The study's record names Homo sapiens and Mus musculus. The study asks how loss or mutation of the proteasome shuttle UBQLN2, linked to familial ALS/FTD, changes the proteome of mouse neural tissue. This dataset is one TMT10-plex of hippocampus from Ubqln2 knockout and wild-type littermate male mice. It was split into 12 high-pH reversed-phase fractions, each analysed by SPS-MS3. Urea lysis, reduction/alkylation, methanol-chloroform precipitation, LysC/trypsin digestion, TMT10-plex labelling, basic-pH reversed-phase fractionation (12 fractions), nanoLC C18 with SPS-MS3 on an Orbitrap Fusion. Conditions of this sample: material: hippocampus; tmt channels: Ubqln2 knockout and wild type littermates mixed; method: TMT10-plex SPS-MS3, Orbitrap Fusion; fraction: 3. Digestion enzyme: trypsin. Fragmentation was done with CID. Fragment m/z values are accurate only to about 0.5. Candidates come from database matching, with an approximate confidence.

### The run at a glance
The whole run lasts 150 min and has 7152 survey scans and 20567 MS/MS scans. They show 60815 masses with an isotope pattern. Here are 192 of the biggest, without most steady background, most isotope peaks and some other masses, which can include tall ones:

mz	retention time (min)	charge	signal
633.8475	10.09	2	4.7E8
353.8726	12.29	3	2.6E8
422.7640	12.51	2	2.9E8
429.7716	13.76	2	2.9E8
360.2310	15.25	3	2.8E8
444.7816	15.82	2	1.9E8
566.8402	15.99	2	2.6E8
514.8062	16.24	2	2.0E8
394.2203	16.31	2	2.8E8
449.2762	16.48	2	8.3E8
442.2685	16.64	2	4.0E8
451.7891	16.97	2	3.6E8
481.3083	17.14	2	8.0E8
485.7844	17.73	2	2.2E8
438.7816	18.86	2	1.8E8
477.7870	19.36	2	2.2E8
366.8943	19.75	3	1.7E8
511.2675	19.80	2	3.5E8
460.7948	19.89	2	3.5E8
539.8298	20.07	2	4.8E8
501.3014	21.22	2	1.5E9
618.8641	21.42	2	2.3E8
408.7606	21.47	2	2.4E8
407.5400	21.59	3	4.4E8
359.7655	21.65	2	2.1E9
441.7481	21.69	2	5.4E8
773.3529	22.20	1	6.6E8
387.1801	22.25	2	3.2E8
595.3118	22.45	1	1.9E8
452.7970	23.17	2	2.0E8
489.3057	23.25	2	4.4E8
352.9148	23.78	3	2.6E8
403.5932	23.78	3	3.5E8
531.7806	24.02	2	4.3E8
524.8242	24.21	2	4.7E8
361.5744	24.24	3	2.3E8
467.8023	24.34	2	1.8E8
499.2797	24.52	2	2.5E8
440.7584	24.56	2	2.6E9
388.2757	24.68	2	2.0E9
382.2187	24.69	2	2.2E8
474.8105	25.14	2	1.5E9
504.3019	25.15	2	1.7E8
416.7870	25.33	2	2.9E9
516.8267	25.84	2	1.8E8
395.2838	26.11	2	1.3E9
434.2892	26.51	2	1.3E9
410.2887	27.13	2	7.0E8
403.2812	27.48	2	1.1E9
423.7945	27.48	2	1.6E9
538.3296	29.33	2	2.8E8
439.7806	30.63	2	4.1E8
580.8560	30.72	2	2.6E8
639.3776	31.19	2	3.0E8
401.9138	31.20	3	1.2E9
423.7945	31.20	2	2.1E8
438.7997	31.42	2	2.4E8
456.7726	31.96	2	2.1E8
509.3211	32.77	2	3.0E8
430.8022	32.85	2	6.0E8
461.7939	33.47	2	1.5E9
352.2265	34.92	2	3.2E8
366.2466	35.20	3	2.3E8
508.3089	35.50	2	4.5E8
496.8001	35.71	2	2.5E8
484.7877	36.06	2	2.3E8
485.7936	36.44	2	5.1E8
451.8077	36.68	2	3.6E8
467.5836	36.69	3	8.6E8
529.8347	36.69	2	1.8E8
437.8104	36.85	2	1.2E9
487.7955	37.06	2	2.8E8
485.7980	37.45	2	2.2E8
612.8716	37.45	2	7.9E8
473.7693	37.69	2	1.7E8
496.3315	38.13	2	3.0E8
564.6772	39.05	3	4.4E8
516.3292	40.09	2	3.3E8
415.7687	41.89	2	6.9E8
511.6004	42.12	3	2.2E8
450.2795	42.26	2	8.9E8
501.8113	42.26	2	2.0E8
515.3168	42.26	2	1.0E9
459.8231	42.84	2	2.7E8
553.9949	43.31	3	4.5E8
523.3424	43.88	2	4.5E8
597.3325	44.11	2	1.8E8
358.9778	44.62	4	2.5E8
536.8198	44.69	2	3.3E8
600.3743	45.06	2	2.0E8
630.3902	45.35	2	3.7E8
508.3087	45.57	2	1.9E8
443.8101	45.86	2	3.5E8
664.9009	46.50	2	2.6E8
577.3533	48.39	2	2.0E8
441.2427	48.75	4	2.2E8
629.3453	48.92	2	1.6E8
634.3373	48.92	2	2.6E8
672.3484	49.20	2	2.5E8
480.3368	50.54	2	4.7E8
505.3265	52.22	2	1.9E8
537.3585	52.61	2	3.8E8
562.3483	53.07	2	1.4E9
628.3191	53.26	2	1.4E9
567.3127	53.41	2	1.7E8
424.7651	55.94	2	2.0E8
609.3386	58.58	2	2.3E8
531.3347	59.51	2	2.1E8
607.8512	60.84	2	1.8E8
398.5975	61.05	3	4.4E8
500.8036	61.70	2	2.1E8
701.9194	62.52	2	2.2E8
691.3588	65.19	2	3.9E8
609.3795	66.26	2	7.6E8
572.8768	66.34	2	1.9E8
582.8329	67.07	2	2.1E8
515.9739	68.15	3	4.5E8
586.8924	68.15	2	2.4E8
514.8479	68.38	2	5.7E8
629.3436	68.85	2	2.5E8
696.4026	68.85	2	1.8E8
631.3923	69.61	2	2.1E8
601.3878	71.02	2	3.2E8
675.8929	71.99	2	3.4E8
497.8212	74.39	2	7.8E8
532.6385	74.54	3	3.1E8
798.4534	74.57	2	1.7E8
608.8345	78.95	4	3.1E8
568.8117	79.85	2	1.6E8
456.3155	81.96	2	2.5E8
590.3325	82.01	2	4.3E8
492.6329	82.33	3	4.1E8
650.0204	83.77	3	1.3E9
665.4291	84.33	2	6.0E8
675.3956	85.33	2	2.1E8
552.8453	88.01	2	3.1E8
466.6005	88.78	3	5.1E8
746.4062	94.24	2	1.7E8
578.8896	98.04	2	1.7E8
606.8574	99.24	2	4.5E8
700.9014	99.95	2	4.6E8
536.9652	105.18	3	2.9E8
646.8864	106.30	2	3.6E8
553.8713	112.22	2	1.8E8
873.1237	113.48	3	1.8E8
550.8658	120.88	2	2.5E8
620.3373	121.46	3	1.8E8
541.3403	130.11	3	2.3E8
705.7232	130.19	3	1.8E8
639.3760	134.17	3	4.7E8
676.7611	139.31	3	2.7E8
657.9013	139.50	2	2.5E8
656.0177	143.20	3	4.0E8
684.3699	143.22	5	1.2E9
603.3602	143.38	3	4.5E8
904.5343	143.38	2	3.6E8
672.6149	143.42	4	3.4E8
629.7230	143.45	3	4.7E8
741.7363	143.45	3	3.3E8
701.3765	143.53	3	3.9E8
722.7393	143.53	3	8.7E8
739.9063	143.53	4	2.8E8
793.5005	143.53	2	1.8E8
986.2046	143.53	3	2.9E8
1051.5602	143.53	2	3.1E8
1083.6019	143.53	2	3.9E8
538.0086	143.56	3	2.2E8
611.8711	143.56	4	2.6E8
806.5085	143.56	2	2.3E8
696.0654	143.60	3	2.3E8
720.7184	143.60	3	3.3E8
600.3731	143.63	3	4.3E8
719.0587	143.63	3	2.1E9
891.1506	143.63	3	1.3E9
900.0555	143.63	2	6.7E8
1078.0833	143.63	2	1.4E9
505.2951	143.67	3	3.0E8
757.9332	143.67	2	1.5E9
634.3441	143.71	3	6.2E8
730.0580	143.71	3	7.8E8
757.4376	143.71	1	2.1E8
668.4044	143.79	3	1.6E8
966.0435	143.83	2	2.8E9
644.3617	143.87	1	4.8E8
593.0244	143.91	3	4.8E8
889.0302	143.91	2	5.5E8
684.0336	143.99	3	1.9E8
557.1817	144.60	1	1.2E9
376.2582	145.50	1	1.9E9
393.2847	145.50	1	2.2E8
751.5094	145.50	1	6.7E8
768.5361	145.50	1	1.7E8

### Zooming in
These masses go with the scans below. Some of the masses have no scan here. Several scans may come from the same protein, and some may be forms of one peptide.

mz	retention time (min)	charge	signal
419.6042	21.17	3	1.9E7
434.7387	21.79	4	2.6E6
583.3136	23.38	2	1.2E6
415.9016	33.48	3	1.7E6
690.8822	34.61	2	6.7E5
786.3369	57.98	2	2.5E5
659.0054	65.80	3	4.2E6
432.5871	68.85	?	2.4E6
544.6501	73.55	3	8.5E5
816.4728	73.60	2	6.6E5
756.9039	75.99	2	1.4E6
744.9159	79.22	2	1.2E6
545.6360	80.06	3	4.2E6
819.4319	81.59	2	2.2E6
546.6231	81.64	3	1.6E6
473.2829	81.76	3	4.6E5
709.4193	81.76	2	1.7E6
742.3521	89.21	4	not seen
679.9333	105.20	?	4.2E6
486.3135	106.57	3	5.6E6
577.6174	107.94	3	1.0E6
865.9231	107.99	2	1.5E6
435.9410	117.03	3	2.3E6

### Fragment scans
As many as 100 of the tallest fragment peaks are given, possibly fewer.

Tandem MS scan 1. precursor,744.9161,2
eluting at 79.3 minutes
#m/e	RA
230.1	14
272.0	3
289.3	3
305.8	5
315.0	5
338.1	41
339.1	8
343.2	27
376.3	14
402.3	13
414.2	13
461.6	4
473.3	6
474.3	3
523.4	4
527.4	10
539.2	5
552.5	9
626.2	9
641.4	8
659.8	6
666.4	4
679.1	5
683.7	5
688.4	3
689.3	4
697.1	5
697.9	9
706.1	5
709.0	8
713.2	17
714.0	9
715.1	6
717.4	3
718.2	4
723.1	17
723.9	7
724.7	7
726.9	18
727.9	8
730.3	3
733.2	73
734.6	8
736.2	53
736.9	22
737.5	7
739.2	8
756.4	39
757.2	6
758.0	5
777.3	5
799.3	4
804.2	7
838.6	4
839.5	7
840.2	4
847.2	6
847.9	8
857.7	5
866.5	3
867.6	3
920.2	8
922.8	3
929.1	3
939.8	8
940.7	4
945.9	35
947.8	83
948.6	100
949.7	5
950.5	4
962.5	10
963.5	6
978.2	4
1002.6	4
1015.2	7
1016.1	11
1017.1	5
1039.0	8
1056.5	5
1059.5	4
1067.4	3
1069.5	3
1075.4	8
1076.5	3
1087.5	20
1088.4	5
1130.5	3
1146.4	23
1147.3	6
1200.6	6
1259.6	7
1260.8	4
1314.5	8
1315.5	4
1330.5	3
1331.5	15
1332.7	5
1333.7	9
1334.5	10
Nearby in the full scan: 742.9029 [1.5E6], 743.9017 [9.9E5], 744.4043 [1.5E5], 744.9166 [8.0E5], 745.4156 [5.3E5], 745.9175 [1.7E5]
Annotation:
289.3 → y2 +NR
402.3 → y3 +I
733.2 → y6 +TTE
962.5 → y8 +ND
1075.4 → y9 +L
1146.4 → y10 +A
343.2 → b1 +(+229.16)-I
414.2 → b2 +A
527.4 → b3 +L
641.4 → b4 +N
756.4 → b5 +D
1087.5 → b8 +TTE
1200.6 → b9 +I
1314.5 → b10 +N
272.0 → y2-NH3
739.2 → b5-NH3
839.5 → b6-H2O
1069.5 → b8-H2O
736.2 → parent-H2O 2+
757.2 → b5 iso1
963.5 → y8 iso1
1076.5 → y9 iso1
1088.4 → b8 iso1
1147.3 → y10 iso1
1315.5 → b10 iso1
Candidate: (+229.16)-IALNDTTEINR
Estimated probability: 99%
From: Voltage-dependent L-type calcium channel subunit alpha-1C (Cacna1c, Q01815)

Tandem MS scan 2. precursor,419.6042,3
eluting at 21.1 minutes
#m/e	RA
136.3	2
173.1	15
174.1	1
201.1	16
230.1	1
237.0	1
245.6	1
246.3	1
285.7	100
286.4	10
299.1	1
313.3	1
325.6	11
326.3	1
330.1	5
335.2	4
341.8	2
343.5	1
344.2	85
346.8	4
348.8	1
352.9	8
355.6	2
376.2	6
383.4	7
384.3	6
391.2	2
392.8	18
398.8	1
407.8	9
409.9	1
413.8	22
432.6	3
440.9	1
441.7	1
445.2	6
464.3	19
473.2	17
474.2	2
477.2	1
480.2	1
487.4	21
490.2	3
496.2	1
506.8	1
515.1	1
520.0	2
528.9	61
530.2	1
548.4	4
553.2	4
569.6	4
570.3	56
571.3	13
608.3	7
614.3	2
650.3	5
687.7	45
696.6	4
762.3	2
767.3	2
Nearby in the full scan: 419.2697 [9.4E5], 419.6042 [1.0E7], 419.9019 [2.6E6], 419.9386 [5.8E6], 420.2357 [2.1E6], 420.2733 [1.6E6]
Annotation:
376.2 → y1 +K(+229.16)
473.2 → y2 +P
570.3 → y3 +P
285.7 → y3 2+
464.3 → y4 2+ +K(+229.16)
528.9 → y5 2+ +E
352.9 → y5 3+
201.1 → b2 +TV
330.1 → b3 +E
344.2 → b4 2+ +K(+229.16)
392.8 → b5 2+ +P
553.2 → y3-NH3
335.2 → b4-H2O 2+
173.1 → a2
413.8 → parent-H2O 3+
474.2 → y2 iso1
571.3 → y3 iso1
Candidate: TVEK(+229.16)PPK(+229.16)
Estimated probability: 99%
From: Spectrin beta chain, non-erythrocytic 1 (Sptbn1, Q62261) (or a close relative)

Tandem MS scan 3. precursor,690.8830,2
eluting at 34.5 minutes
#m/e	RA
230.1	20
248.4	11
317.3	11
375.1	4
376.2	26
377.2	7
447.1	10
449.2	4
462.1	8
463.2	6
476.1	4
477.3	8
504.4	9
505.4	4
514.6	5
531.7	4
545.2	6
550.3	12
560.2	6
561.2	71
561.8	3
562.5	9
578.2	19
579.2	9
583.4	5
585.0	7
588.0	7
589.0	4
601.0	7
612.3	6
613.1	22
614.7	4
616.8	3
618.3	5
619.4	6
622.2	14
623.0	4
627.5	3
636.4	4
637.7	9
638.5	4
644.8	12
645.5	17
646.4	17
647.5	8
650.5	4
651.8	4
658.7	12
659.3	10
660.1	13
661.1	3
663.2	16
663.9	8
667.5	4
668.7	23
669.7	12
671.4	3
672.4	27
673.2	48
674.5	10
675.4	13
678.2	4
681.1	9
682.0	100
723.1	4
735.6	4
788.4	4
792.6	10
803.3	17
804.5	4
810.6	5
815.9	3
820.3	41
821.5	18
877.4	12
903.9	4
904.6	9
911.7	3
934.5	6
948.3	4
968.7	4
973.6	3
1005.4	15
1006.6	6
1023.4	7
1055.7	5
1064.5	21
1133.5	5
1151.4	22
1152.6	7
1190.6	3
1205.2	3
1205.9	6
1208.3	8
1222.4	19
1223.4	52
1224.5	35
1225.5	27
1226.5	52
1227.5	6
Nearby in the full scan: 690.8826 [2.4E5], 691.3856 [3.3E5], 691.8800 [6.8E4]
Annotation:
376.2 → y1 +K(+229.16)
447.1 → y2 +A
561.2 → y4 +GG
803.3 → y6 +LE
904.6 → y7 +T
1064.5 → y8 +C(+57.02)
317.3 → b1 +(+229.16)-S
578.2 → b3 +C(+57.02)T
820.3 → b5 +LE
877.4 → b6 +G
1005.4 → b8 +GA
560.2 → b3-H2O
449.2 → a2
550.3 → a3
673.2 → b4-H2O or y5-NH3
682.0 → parent-H2O 2+
377.2 → y1 iso1
579.2 → b3 iso1
804.5 → y6 iso1
821.5 → b5 iso1
1006.6 → b8 iso1
Candidate: (+229.16)-SC(+57.02)TLEGGAK(+229.16)
Estimated probability: 99%
From: Arginine-glutamic acid dipeptide repeats protein (Rere, Q80TZ9)

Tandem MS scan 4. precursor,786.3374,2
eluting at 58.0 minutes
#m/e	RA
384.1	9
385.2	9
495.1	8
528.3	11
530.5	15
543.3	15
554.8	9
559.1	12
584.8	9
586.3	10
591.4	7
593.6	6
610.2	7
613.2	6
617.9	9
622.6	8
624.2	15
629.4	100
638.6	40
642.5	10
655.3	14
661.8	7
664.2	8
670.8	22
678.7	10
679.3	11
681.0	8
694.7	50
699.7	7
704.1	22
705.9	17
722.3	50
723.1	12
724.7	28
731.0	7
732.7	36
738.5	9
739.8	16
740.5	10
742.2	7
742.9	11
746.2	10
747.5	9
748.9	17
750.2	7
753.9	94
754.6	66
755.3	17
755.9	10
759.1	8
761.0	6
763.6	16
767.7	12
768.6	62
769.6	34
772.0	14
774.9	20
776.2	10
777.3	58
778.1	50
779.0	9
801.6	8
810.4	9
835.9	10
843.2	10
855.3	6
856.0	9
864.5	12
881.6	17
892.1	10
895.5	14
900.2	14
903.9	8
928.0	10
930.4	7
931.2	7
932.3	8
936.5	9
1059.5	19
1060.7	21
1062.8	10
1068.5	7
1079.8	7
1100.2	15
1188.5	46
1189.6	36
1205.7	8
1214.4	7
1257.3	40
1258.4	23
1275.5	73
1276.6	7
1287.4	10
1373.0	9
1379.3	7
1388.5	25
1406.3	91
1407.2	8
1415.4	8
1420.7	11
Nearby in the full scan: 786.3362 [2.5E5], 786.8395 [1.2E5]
Annotation:
384.1 → y3 +SMM(+15.99)
900.2 → y7
1100.2 → y9 +AE
543.3 → b3 +(+229.16)-EIA
801.6 → b5 +EE
930.4 → b6 +E
1059.5 → b7 +E
1188.5 → b8 +E
1275.5 → b9 +S
495.1 → y4-H2O
624.2 → y5-H2O
1388.5 → b10-H2O
777.3 → parent-H2O 2+
1189.6 → b8 iso1
1276.6 → b9 iso1
Candidate: (+229.16)-EIAEEEEESMM(+15.99)
Estimated probability: 98%
From: Sodium-dependent proline transporter (Slc6a7, Q6PGE7)

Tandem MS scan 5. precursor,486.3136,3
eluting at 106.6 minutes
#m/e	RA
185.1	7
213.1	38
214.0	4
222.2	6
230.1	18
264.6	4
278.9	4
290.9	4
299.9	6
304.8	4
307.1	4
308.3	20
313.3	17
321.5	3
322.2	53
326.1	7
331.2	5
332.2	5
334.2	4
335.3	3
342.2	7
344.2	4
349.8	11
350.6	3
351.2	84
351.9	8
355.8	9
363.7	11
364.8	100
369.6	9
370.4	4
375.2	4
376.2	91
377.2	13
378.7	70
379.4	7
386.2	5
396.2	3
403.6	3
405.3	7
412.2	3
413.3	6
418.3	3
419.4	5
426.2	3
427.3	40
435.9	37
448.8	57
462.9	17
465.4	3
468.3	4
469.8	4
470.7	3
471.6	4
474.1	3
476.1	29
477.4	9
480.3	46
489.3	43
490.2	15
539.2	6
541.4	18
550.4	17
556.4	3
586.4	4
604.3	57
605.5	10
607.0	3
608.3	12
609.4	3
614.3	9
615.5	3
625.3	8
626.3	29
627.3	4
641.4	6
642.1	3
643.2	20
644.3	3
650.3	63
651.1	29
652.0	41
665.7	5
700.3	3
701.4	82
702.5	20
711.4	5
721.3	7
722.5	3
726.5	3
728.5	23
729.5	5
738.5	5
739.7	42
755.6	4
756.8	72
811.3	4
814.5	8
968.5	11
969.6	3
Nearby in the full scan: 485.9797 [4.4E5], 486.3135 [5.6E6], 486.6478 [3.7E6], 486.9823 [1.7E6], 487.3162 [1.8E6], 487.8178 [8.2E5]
Annotation:
376.2 → y1 +K(+229.16)
489.3 → y2 +I
604.3 → y3 +D
701.4 → y4 +P
351.2 → y4 2+
814.5 → y5 +L
386.2 → b1 +(+229.16)-R
556.4 → b3 +GL
322.2 → b4 2+ +S
378.7 → b5 2+ +L
427.3 → b6 2+ +P
968.5 → b7 +D
541.4 → b8 2+ +I
426.2 → b2-NH3
626.3 → b4-NH3
313.3 → b4-H2O 2+
369.6 → b5-H2O 2+
480.3 → parent-H2O 3+
377.2 → y1 iso1
490.2 → y2 iso1
605.5 → y3 iso1
627.3 → b4-NH3 iso1
702.5 → y4 iso1
969.6 → b7 iso1
Candidate: (+229.16)-RGLSLPDIK(+229.16)
Estimated probability: 99%
From: Regulator of G-protein signaling 14 (Rgs14, P97492)

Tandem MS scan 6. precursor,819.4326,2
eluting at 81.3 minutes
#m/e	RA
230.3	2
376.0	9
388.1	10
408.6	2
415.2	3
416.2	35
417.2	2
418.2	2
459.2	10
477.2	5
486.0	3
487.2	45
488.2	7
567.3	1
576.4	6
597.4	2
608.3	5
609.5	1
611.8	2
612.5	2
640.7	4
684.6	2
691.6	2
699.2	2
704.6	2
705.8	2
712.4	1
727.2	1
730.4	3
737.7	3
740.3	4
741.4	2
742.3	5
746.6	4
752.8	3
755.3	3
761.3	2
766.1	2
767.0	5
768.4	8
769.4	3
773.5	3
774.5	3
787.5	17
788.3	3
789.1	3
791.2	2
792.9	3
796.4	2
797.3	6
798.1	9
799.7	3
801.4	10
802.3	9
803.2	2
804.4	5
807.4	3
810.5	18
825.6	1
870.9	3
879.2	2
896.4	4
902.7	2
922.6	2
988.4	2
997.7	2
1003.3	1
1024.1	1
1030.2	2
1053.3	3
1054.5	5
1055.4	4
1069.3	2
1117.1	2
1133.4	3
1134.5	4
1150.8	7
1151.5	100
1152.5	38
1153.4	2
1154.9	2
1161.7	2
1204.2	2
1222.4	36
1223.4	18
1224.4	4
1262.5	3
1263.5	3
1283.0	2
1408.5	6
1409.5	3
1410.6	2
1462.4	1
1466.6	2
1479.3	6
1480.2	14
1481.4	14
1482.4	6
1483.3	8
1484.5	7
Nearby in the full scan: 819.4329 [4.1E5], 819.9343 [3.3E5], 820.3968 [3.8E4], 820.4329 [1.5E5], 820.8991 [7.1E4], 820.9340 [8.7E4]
Annotation:
376.0 → y1 +K(+229.16)
477.2 → y2 +T
608.3 → y3 +M
768.4 → y4 +C(+57.02)
896.4 → y5 +Q
1054.5 → y7 +GT
1151.5 → y8 +P
576.4 → y8 2+
1222.4 → y9 +A
416.2 → b1 +(+229.16)-W
487.2 → b2 +A
742.3 → b5 +PGT
1262.5 → b9
1134.5 → y8-NH3
388.1 → a1
459.2 → a2
810.5 → parent-H2O 2+
417.2 → b1 iso1
488.2 → b2 iso1
609.5 → y3 iso1
769.4 → y4 iso1
1152.5 → y8 iso1
1223.4 → y9 iso1
1263.5 → b9 iso1
Candidate: (+229.16)-WAPGTQC(+57.02)MTK(+229.16)
Estimated probability: 99%
From: Megakaryocyte-associated tyrosine-protein kinase (Matk, P41242)

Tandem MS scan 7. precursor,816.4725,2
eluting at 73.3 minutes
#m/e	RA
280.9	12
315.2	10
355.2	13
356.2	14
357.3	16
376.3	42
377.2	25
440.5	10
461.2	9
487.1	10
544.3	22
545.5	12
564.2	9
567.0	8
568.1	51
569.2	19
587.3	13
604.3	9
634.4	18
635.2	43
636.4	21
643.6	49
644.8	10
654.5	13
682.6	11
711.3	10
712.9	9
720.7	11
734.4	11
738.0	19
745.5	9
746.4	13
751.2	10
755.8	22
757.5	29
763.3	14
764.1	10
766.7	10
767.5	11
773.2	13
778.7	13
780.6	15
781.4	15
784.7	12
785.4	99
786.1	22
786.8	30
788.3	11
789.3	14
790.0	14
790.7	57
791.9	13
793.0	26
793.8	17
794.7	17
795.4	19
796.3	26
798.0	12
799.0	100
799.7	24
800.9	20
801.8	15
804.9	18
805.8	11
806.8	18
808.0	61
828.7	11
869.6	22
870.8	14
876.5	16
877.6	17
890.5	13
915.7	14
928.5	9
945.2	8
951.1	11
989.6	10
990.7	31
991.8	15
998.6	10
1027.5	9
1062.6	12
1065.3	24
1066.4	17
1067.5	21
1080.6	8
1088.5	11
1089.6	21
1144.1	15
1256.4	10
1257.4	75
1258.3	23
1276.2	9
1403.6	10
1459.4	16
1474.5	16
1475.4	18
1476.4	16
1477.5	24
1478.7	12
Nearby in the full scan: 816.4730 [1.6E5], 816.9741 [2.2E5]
Annotation:
376.3 → y1 +K(+229.16)
635.2 → y4 +GSD
763.3 → y5 +Q
876.5 → y6 +L
989.6 → y7 +L
544.3 → b3 +(+229.16)-GQE
643.6 → b4 +V
869.6 → b6 +LL
636.4 → y4 iso1
644.8 → b4 iso1
870.8 → b6 iso1
Candidate: (+229.16)-GQEVLLQGSDK(+229.16)
Estimated probability: 90%
From: MAM domain-containing glycosylphosphatidylinositol anchor protein 2 (Mdga2, P60755)

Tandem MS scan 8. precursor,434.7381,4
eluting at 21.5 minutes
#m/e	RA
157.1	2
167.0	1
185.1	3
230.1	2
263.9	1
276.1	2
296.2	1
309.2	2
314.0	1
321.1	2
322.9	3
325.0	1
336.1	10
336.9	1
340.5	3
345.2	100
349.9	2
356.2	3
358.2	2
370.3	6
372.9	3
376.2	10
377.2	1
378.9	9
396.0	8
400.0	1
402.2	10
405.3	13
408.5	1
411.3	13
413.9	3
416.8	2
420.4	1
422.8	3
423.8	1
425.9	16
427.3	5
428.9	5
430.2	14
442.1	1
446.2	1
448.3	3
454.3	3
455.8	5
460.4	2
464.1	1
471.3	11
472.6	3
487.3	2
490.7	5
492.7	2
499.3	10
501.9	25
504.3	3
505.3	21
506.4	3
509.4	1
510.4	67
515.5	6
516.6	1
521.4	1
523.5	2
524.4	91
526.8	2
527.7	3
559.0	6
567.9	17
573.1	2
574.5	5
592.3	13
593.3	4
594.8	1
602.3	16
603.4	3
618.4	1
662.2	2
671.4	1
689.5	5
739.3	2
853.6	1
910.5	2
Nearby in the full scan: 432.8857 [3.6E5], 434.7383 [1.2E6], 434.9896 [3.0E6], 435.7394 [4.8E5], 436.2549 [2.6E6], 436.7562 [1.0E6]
Annotation:
376.2 → y1 +K(+229.16)
505.3 → y2 +E
592.3 → y3 +S
689.5 → y4 +P
345.2 → y4 2+
413.9 → y5 2+ +H
499.3 → y7 2+ +NG
567.9 → y8 2+ +H
378.9 → y8 3+
471.3 → b2 +(+229.16)-QL
602.3 → b3 +M
370.3 → b4 2+ +H
427.3 → b5 2+ +N
910.5 → b6 +G
455.8 → b6 2+
524.4 → b7 2+ +H
411.3 → b9 3+ +PS
430.2 → parent-H2O 4+
377.2 → y1 iso1
506.4 → y2 iso1
593.3 → y3 iso1
603.4 → b3 iso1
Candidate: (+229.16)-QLMHNGHPSEK(+229.16)
Estimated probability: 99%
From: Spectrin beta chain, non-erythrocytic 1 (Sptbn1, Q62261)

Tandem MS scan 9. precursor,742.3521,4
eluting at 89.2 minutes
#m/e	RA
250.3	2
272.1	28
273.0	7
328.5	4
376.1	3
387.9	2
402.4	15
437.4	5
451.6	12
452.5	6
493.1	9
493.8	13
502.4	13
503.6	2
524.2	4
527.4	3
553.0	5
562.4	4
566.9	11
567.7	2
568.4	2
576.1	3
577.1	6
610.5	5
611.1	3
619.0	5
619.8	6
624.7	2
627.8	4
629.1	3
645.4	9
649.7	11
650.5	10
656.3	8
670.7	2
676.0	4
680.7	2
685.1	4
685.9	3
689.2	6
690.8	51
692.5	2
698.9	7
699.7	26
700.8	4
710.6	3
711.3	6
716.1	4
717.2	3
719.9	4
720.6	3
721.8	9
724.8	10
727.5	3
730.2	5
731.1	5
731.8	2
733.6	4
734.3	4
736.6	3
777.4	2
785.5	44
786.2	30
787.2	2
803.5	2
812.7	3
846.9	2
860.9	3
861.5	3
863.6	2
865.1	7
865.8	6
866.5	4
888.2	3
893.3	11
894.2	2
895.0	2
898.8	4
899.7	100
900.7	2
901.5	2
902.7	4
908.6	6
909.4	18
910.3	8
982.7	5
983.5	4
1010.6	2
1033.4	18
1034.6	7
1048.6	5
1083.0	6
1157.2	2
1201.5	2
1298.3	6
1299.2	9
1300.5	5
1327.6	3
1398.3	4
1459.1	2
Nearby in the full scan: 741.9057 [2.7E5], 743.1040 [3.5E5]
Annotation:
272.1 → y2 +PR
785.5 → y13 2+
1033.4 → y17 2+
527.4 → b2 +(+229.16)-C(+57.02)H
656.3 → b3 +E
402.4 → b4 2+ +F
451.6 → b5 2+ +V
566.9 → b7-H2O 2+
502.4 → b6 2+ or y4
Candidate: (+229.16)-C(+57.02)HEFVTFSC(+57.02)PGADK(+229.16)GPDTDDPR
Estimated probability: 99%
From: Protein kinase C alpha type (Prkca, P20444)

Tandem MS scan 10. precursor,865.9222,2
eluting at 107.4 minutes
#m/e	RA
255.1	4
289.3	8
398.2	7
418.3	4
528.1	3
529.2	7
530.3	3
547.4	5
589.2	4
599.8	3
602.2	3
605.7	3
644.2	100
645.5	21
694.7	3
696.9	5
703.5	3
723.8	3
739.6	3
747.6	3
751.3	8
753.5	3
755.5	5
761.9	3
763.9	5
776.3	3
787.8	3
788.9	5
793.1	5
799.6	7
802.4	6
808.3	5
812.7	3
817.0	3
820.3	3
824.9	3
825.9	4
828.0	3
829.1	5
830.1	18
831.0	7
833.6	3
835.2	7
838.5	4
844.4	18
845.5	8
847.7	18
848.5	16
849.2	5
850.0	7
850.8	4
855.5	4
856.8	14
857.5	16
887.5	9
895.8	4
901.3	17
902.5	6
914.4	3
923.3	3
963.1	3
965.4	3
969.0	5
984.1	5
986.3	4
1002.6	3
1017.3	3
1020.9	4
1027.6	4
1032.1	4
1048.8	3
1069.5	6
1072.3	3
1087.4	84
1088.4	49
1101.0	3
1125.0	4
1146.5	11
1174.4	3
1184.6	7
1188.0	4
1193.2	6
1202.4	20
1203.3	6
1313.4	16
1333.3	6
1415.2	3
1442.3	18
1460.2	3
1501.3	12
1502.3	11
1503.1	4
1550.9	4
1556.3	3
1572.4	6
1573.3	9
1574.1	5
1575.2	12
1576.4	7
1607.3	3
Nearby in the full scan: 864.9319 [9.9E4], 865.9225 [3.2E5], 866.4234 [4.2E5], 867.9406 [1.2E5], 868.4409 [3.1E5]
Annotation:
289.3 → y2 +NR
844.4 → y7
901.3 → y8 +G
1087.4 → y9 +W
1202.4 → y10 +D
398.2 → b2 +(+229.16)-PA
644.2 → b4 +MD
830.1 → b5 +W
887.5 → b6 +G
1184.6 → b9 +PSL
1313.4 → b10 +E
1442.3 → b11 +E
802.4 → a5
856.8 → parent-H2O 2+
831.0 → b5 iso1
845.5 → y7 iso1
902.5 → y8 iso1
1088.4 → y9 iso1
1203.3 → y10 iso1
Candidate: (+229.16)-PAMDWGPSLEENR
Estimated probability: 99%
From: Sodium-dependent proline transporter (Slc6a7, Q6PGE7)

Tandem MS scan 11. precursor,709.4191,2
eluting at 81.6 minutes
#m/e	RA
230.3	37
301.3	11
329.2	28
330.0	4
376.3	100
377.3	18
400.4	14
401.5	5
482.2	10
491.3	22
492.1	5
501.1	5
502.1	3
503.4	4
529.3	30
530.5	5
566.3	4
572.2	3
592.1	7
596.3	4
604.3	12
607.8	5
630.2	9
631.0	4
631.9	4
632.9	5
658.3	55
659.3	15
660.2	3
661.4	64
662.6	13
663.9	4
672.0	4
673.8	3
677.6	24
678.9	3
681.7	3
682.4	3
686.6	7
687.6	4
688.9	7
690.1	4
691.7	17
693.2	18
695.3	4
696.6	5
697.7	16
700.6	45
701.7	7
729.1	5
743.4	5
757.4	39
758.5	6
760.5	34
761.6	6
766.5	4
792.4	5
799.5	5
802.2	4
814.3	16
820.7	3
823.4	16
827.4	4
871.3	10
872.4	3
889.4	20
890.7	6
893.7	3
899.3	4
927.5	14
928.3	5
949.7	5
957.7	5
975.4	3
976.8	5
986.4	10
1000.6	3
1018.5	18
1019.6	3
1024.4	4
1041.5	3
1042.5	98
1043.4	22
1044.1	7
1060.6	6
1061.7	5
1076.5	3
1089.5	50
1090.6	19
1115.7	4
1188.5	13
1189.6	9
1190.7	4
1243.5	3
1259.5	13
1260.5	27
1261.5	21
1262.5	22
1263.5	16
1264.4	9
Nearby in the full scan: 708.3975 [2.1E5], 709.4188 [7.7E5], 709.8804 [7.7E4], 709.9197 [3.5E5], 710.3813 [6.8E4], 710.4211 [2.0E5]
Annotation:
376.3 → y1 +K(+229.16)
491.3 → y2 +D
604.3 → y3 +I
661.4 → y4 +G
760.5 → y5 +V
889.4 → y6 +Q(+0.98)
1018.5 → y7 +E
1089.5 → y8 +A
329.2 → b1 +(+229.16)-V
529.3 → b3 +AE
658.3 → b4 +Q(+0.98)
757.4 → b5 +V
814.3 → b6 +G
927.5 → b7 +I
1042.5 → b8 +D
743.4 → y5-NH3
1024.4 → b8-H2O
301.3 → a1
700.6 → parent-H2O 2+
377.3 → y1 iso1
492.1 → y2 iso1
530.5 → b3 iso1
659.3 → b4 iso1
758.5 → b5 iso1
761.6 → y5 iso1
928.3 → b7 iso1
1019.6 → y7 iso1
1043.4 → b8 iso1
1090.6 → y8 iso1
Candidate: (+229.16)-VAEQ(+0.98)VGIDK(+229.16)
Estimated probability: 99%
From: Clathrin coat assembly protein AP180 (Snap91, Q61548)

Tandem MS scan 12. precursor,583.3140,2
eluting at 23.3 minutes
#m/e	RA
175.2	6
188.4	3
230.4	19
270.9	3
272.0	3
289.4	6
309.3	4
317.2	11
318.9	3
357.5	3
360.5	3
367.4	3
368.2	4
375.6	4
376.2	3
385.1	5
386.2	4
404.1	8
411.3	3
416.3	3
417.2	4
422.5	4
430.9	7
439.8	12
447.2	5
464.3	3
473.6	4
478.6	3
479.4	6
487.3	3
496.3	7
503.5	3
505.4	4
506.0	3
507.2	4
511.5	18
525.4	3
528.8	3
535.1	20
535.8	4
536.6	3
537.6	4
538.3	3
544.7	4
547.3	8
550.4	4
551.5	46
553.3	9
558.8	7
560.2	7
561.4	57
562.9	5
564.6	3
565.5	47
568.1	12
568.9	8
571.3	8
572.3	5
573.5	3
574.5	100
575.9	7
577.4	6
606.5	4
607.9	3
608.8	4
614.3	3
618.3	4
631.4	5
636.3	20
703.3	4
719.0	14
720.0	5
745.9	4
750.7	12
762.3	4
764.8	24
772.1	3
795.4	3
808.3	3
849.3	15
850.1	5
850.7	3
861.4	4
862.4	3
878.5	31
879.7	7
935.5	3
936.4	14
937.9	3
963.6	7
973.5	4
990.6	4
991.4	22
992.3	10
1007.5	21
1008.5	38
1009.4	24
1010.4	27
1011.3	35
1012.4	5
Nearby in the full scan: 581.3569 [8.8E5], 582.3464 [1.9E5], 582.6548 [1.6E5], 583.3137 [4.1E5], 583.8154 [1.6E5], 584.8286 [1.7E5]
Annotation:
175.2 → y1 +R
631.4 → y5
762.3 → y6 +M
849.3 → y7 +S
317.2 → b1 +(+229.16)-S
404.1 → b2 +S
535.1 → b3 +M
636.3 → b4 +T
878.5 → b6 +QN
991.4 → b7 +L
618.3 → b4-H2O
861.4 → b6-NH3
973.5 → b7-H2O
376.2 → a2
507.2 → a3
574.5 → parent-H2O 2+
850.1 → y7 iso1
879.7 → b6 iso1
992.3 → b7 iso1
Candidate: (+229.16)-SSMTQNLR
Estimated probability: 99%
From: Acyl-coenzyme A thioesterase 13 (Acot13, Q9CQR4)

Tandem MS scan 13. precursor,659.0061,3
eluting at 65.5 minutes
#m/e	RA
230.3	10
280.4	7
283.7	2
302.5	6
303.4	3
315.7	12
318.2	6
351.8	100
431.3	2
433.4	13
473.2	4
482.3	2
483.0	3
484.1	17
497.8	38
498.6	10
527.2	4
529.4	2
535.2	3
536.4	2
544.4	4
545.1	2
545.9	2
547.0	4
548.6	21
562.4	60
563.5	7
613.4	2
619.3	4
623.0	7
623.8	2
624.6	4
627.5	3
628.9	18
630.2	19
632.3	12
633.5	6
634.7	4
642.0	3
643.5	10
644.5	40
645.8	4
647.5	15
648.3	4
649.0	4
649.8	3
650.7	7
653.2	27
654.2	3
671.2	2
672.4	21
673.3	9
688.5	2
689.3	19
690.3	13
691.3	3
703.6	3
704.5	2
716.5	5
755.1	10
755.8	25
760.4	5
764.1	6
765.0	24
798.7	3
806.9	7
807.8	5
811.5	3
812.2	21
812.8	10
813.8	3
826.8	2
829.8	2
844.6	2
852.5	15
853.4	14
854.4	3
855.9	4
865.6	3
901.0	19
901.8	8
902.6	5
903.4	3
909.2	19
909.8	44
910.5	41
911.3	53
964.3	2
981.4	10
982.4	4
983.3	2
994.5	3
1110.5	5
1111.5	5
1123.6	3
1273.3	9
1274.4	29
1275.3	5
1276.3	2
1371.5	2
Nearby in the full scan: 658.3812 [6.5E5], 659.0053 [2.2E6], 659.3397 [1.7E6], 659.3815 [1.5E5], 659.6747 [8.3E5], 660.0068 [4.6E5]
Annotation:
535.2 → y4
632.3 → y5 +P
689.3 → y6 +G
852.5 → y7 +Y
981.4 → y8 +E
1110.5 → y9 +E
351.8 → b2 2+ +(+229.16)-K(+229.16)D
865.6 → b3 +Y
433.4 → b3 2+
994.5 → b4 +E
497.8 → b4 2+
1123.6 → b5 +E
562.4 → b5 2+
672.4 → b7 2+ +YG
901.0 → b11 2+
812.2 → b10-H2O 2+
755.8 → b9-H2O 2+ or b9-NH3 2+
653.2 → parent-H2O 3+
633.5 → y5 iso1
982.4 → y8 iso1
Candidate: (+229.16)-K(+229.16)DYEEYGPSIC(+57.02)R
Estimated probability: 99%
From: Actin-related protein 3B (Actr3b, Q641P0)

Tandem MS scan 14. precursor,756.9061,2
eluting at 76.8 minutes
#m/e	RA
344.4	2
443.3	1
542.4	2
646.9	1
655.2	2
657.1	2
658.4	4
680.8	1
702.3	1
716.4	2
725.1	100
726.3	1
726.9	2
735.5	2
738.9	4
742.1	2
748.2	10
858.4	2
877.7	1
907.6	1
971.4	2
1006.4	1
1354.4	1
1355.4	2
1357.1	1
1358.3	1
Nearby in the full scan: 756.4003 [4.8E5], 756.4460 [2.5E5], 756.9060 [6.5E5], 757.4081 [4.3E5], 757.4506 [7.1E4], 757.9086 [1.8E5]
Annotation:
657.1 → y5
542.4 → b3 +(+229.16)-NVV
725.1 → b5-NH3
726.3 → b5-NH3 iso1
Candidate: (+229.16)-NVVLSGGSTM(+15.99)FR
Estimated probability: 99%
From: Actin-related protein 3B (Actr3b, Q641P0)

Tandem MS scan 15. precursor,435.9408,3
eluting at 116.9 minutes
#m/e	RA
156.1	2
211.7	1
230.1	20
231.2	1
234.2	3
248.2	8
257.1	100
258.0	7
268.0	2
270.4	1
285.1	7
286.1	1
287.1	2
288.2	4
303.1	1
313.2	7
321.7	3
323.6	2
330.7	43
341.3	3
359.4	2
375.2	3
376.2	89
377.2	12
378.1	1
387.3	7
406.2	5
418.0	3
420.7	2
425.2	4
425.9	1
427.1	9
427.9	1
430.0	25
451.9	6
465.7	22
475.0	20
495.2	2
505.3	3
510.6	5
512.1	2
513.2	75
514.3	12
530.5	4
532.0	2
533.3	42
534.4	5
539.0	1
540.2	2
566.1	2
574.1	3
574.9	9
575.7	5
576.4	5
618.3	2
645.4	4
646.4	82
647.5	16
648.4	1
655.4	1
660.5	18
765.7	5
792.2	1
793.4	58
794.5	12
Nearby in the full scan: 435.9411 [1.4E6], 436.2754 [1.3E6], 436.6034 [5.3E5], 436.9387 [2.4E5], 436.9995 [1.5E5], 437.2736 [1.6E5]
Annotation:
376.2 → y1 +K(+229.16)
513.2 → y2 +H
257.1 → y2 2+
660.5 → y3 +F
330.7 → y3 2+
387.3 → y4 2+ +L
533.3 → b3 +(+229.16)-GFV
646.4 → b4 +L
793.4 → b5 +F
465.7 → b6 2+ +H
406.2 → a2
505.3 → a3
430.0 → parent-H2O 3+
377.2 → y1 iso1
514.3 → y2 iso1
534.4 → b3 iso1
647.5 → b4 iso1
794.5 → b5 iso1
Candidate: (+229.16)-GFVLFHK(+229.16)
Estimated probability: 95%
From: Isoform GP95-TRKB of BDNF/NT-3 growth factors receptor (Ntrk2, P15209-2) (or a close relative)

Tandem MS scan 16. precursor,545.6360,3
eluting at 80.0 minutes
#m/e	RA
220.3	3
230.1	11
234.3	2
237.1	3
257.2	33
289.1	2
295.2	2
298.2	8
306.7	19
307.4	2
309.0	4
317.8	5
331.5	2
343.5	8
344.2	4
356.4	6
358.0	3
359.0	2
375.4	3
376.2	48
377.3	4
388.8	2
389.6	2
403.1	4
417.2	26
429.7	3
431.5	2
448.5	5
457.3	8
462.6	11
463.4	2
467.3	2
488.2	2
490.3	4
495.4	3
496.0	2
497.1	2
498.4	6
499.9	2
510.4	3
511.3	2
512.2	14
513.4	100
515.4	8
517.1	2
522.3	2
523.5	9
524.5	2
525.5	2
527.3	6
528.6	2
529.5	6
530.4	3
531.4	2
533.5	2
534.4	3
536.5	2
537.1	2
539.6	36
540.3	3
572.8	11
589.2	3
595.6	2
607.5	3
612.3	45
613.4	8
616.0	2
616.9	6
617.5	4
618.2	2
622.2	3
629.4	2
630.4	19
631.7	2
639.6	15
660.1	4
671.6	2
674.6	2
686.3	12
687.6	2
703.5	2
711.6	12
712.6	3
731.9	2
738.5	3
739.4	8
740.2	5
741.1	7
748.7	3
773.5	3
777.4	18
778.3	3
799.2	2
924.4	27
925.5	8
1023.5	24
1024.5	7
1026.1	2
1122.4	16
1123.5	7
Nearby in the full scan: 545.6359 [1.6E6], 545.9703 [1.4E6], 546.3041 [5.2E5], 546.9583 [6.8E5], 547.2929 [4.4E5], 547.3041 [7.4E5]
Annotation:
376.2 → y1 +K(+229.16)
513.4 → y2 +H
257.2 → y2 2+
612.3 → y3 +V
306.7 → y3 2+
711.6 → y4 +V
639.6 → y8 2+
457.3 → b2 +(+229.16)-QV
777.4 → b4 +C(+57.02)C(+57.02)
924.4 → b5 +F
462.6 → b5 2+
1023.5 → b6 +V
512.2 → b6 2+
1122.4 → b7 +V
630.4 → b8 2+ +H
539.6 → parent-H2O 3+
377.3 → y1 iso1
613.4 → y3 iso1
712.6 → y4 iso1
778.3 → b4 iso1
925.5 → b5 iso1
1024.5 → b6 iso1
1123.5 → b7 iso1
Candidate: (+229.16)-QVC(+57.02)C(+57.02)FVVHK(+229.16)
Estimated probability: 99%
From: Protein kinase C alpha type (Prkca, P20444) (or a close relative)

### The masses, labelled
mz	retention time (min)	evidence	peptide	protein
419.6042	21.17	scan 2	TVEK(+229.16)PPK(+229.16)	Sptbn1 (or a close relative)
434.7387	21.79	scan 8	(+229.16)-QLMHNGHPSEK(+229.16)	Sptbn1
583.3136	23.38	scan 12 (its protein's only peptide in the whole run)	(+229.16)-SSMTQNLR	Acot13 (rests on one peptide)
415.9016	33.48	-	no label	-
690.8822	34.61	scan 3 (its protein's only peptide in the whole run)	(+229.16)-SC(+57.02)TLEGGAK(+229.16)	Rere (rests on one peptide)
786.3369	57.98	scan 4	(+229.16)-EIAEEEEESMM(+15.99)	Slc6a7
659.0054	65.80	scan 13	(+229.16)-K(+229.16)DYEEYGPSIC(+57.02)R	Actr3b
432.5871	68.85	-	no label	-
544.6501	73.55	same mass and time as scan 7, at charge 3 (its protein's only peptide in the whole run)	(+229.16)-GQEVLLQGSDK(+229.16)	Mdga2 (rests on one peptide)
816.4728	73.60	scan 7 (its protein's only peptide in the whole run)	(+229.16)-GQEVLLQGSDK(+229.16)	Mdga2 (rests on one peptide)
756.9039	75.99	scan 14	(+229.16)-NVVLSGGSTM(+15.99)FR	Actr3b
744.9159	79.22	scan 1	(+229.16)-IALNDTTEINR	Cacna1c
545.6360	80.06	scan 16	(+229.16)-QVC(+57.02)C(+57.02)FVVHK(+229.16)	Prkca (or a close relative)
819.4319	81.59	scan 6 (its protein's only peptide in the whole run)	(+229.16)-WAPGTQC(+57.02)MTK(+229.16)	Matk (rests on one peptide)
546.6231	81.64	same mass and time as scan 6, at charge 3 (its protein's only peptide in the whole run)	(+229.16)-WAPGTQC(+57.02)MTK(+229.16)	Matk (rests on one peptide)
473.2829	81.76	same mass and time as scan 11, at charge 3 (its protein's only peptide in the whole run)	(+229.16)-VAEQ(+0.98)VGIDK(+229.16)	Snap91 (rests on one peptide)
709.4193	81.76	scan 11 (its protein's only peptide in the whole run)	(+229.16)-VAEQ(+0.98)VGIDK(+229.16)	Snap91 (rests on one peptide)
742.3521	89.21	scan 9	(+229.16)-C(+57.02)HEFVTFSC(+57.02)PGADK(+229.16)GPDTDDPR	Prkca
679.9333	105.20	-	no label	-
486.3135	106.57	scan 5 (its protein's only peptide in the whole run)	(+229.16)-RGLSLPDIK(+229.16)	Rgs14 (rests on one peptide)
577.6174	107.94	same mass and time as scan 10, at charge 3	(+229.16)-PAMDWGPSLEENR	Slc6a7
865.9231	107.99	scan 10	(+229.16)-PAMDWGPSLEENR	Slc6a7
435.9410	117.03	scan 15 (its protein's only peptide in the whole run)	(+229.16)-GFVLFHK(+229.16)	Ntrk2 (or a close relative) (rests on one peptide)

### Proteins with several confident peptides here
- Scans 2 and 8: 2 peptides of Spectrin beta chain, non-erythrocytic 1 (Sptbn1, Q62261). These scans cover residues 349-355 and 914-924 of its 2363 residues. 1 of the peptides could also come from a close relative.
- Scans 4 and 10: 2 peptides of Sodium-dependent proline transporter (Slc6a7, Q6PGE7). These scans cover residues 575-587 and 627-637 of its 637 residues.
- Scans 9 and 16: 2 peptides of Protein kinase C alpha type (Prkca, P20444). These scans cover residues 68-76 and 78-99 of its 672 residues. 1 of the peptides could also come from a close relative.
- Scans 13 and 14: 2 peptides of Actin-related protein 3B (Actr3b, Q641P0). These scans cover residues 318-329 and 398-409 of its 418 residues.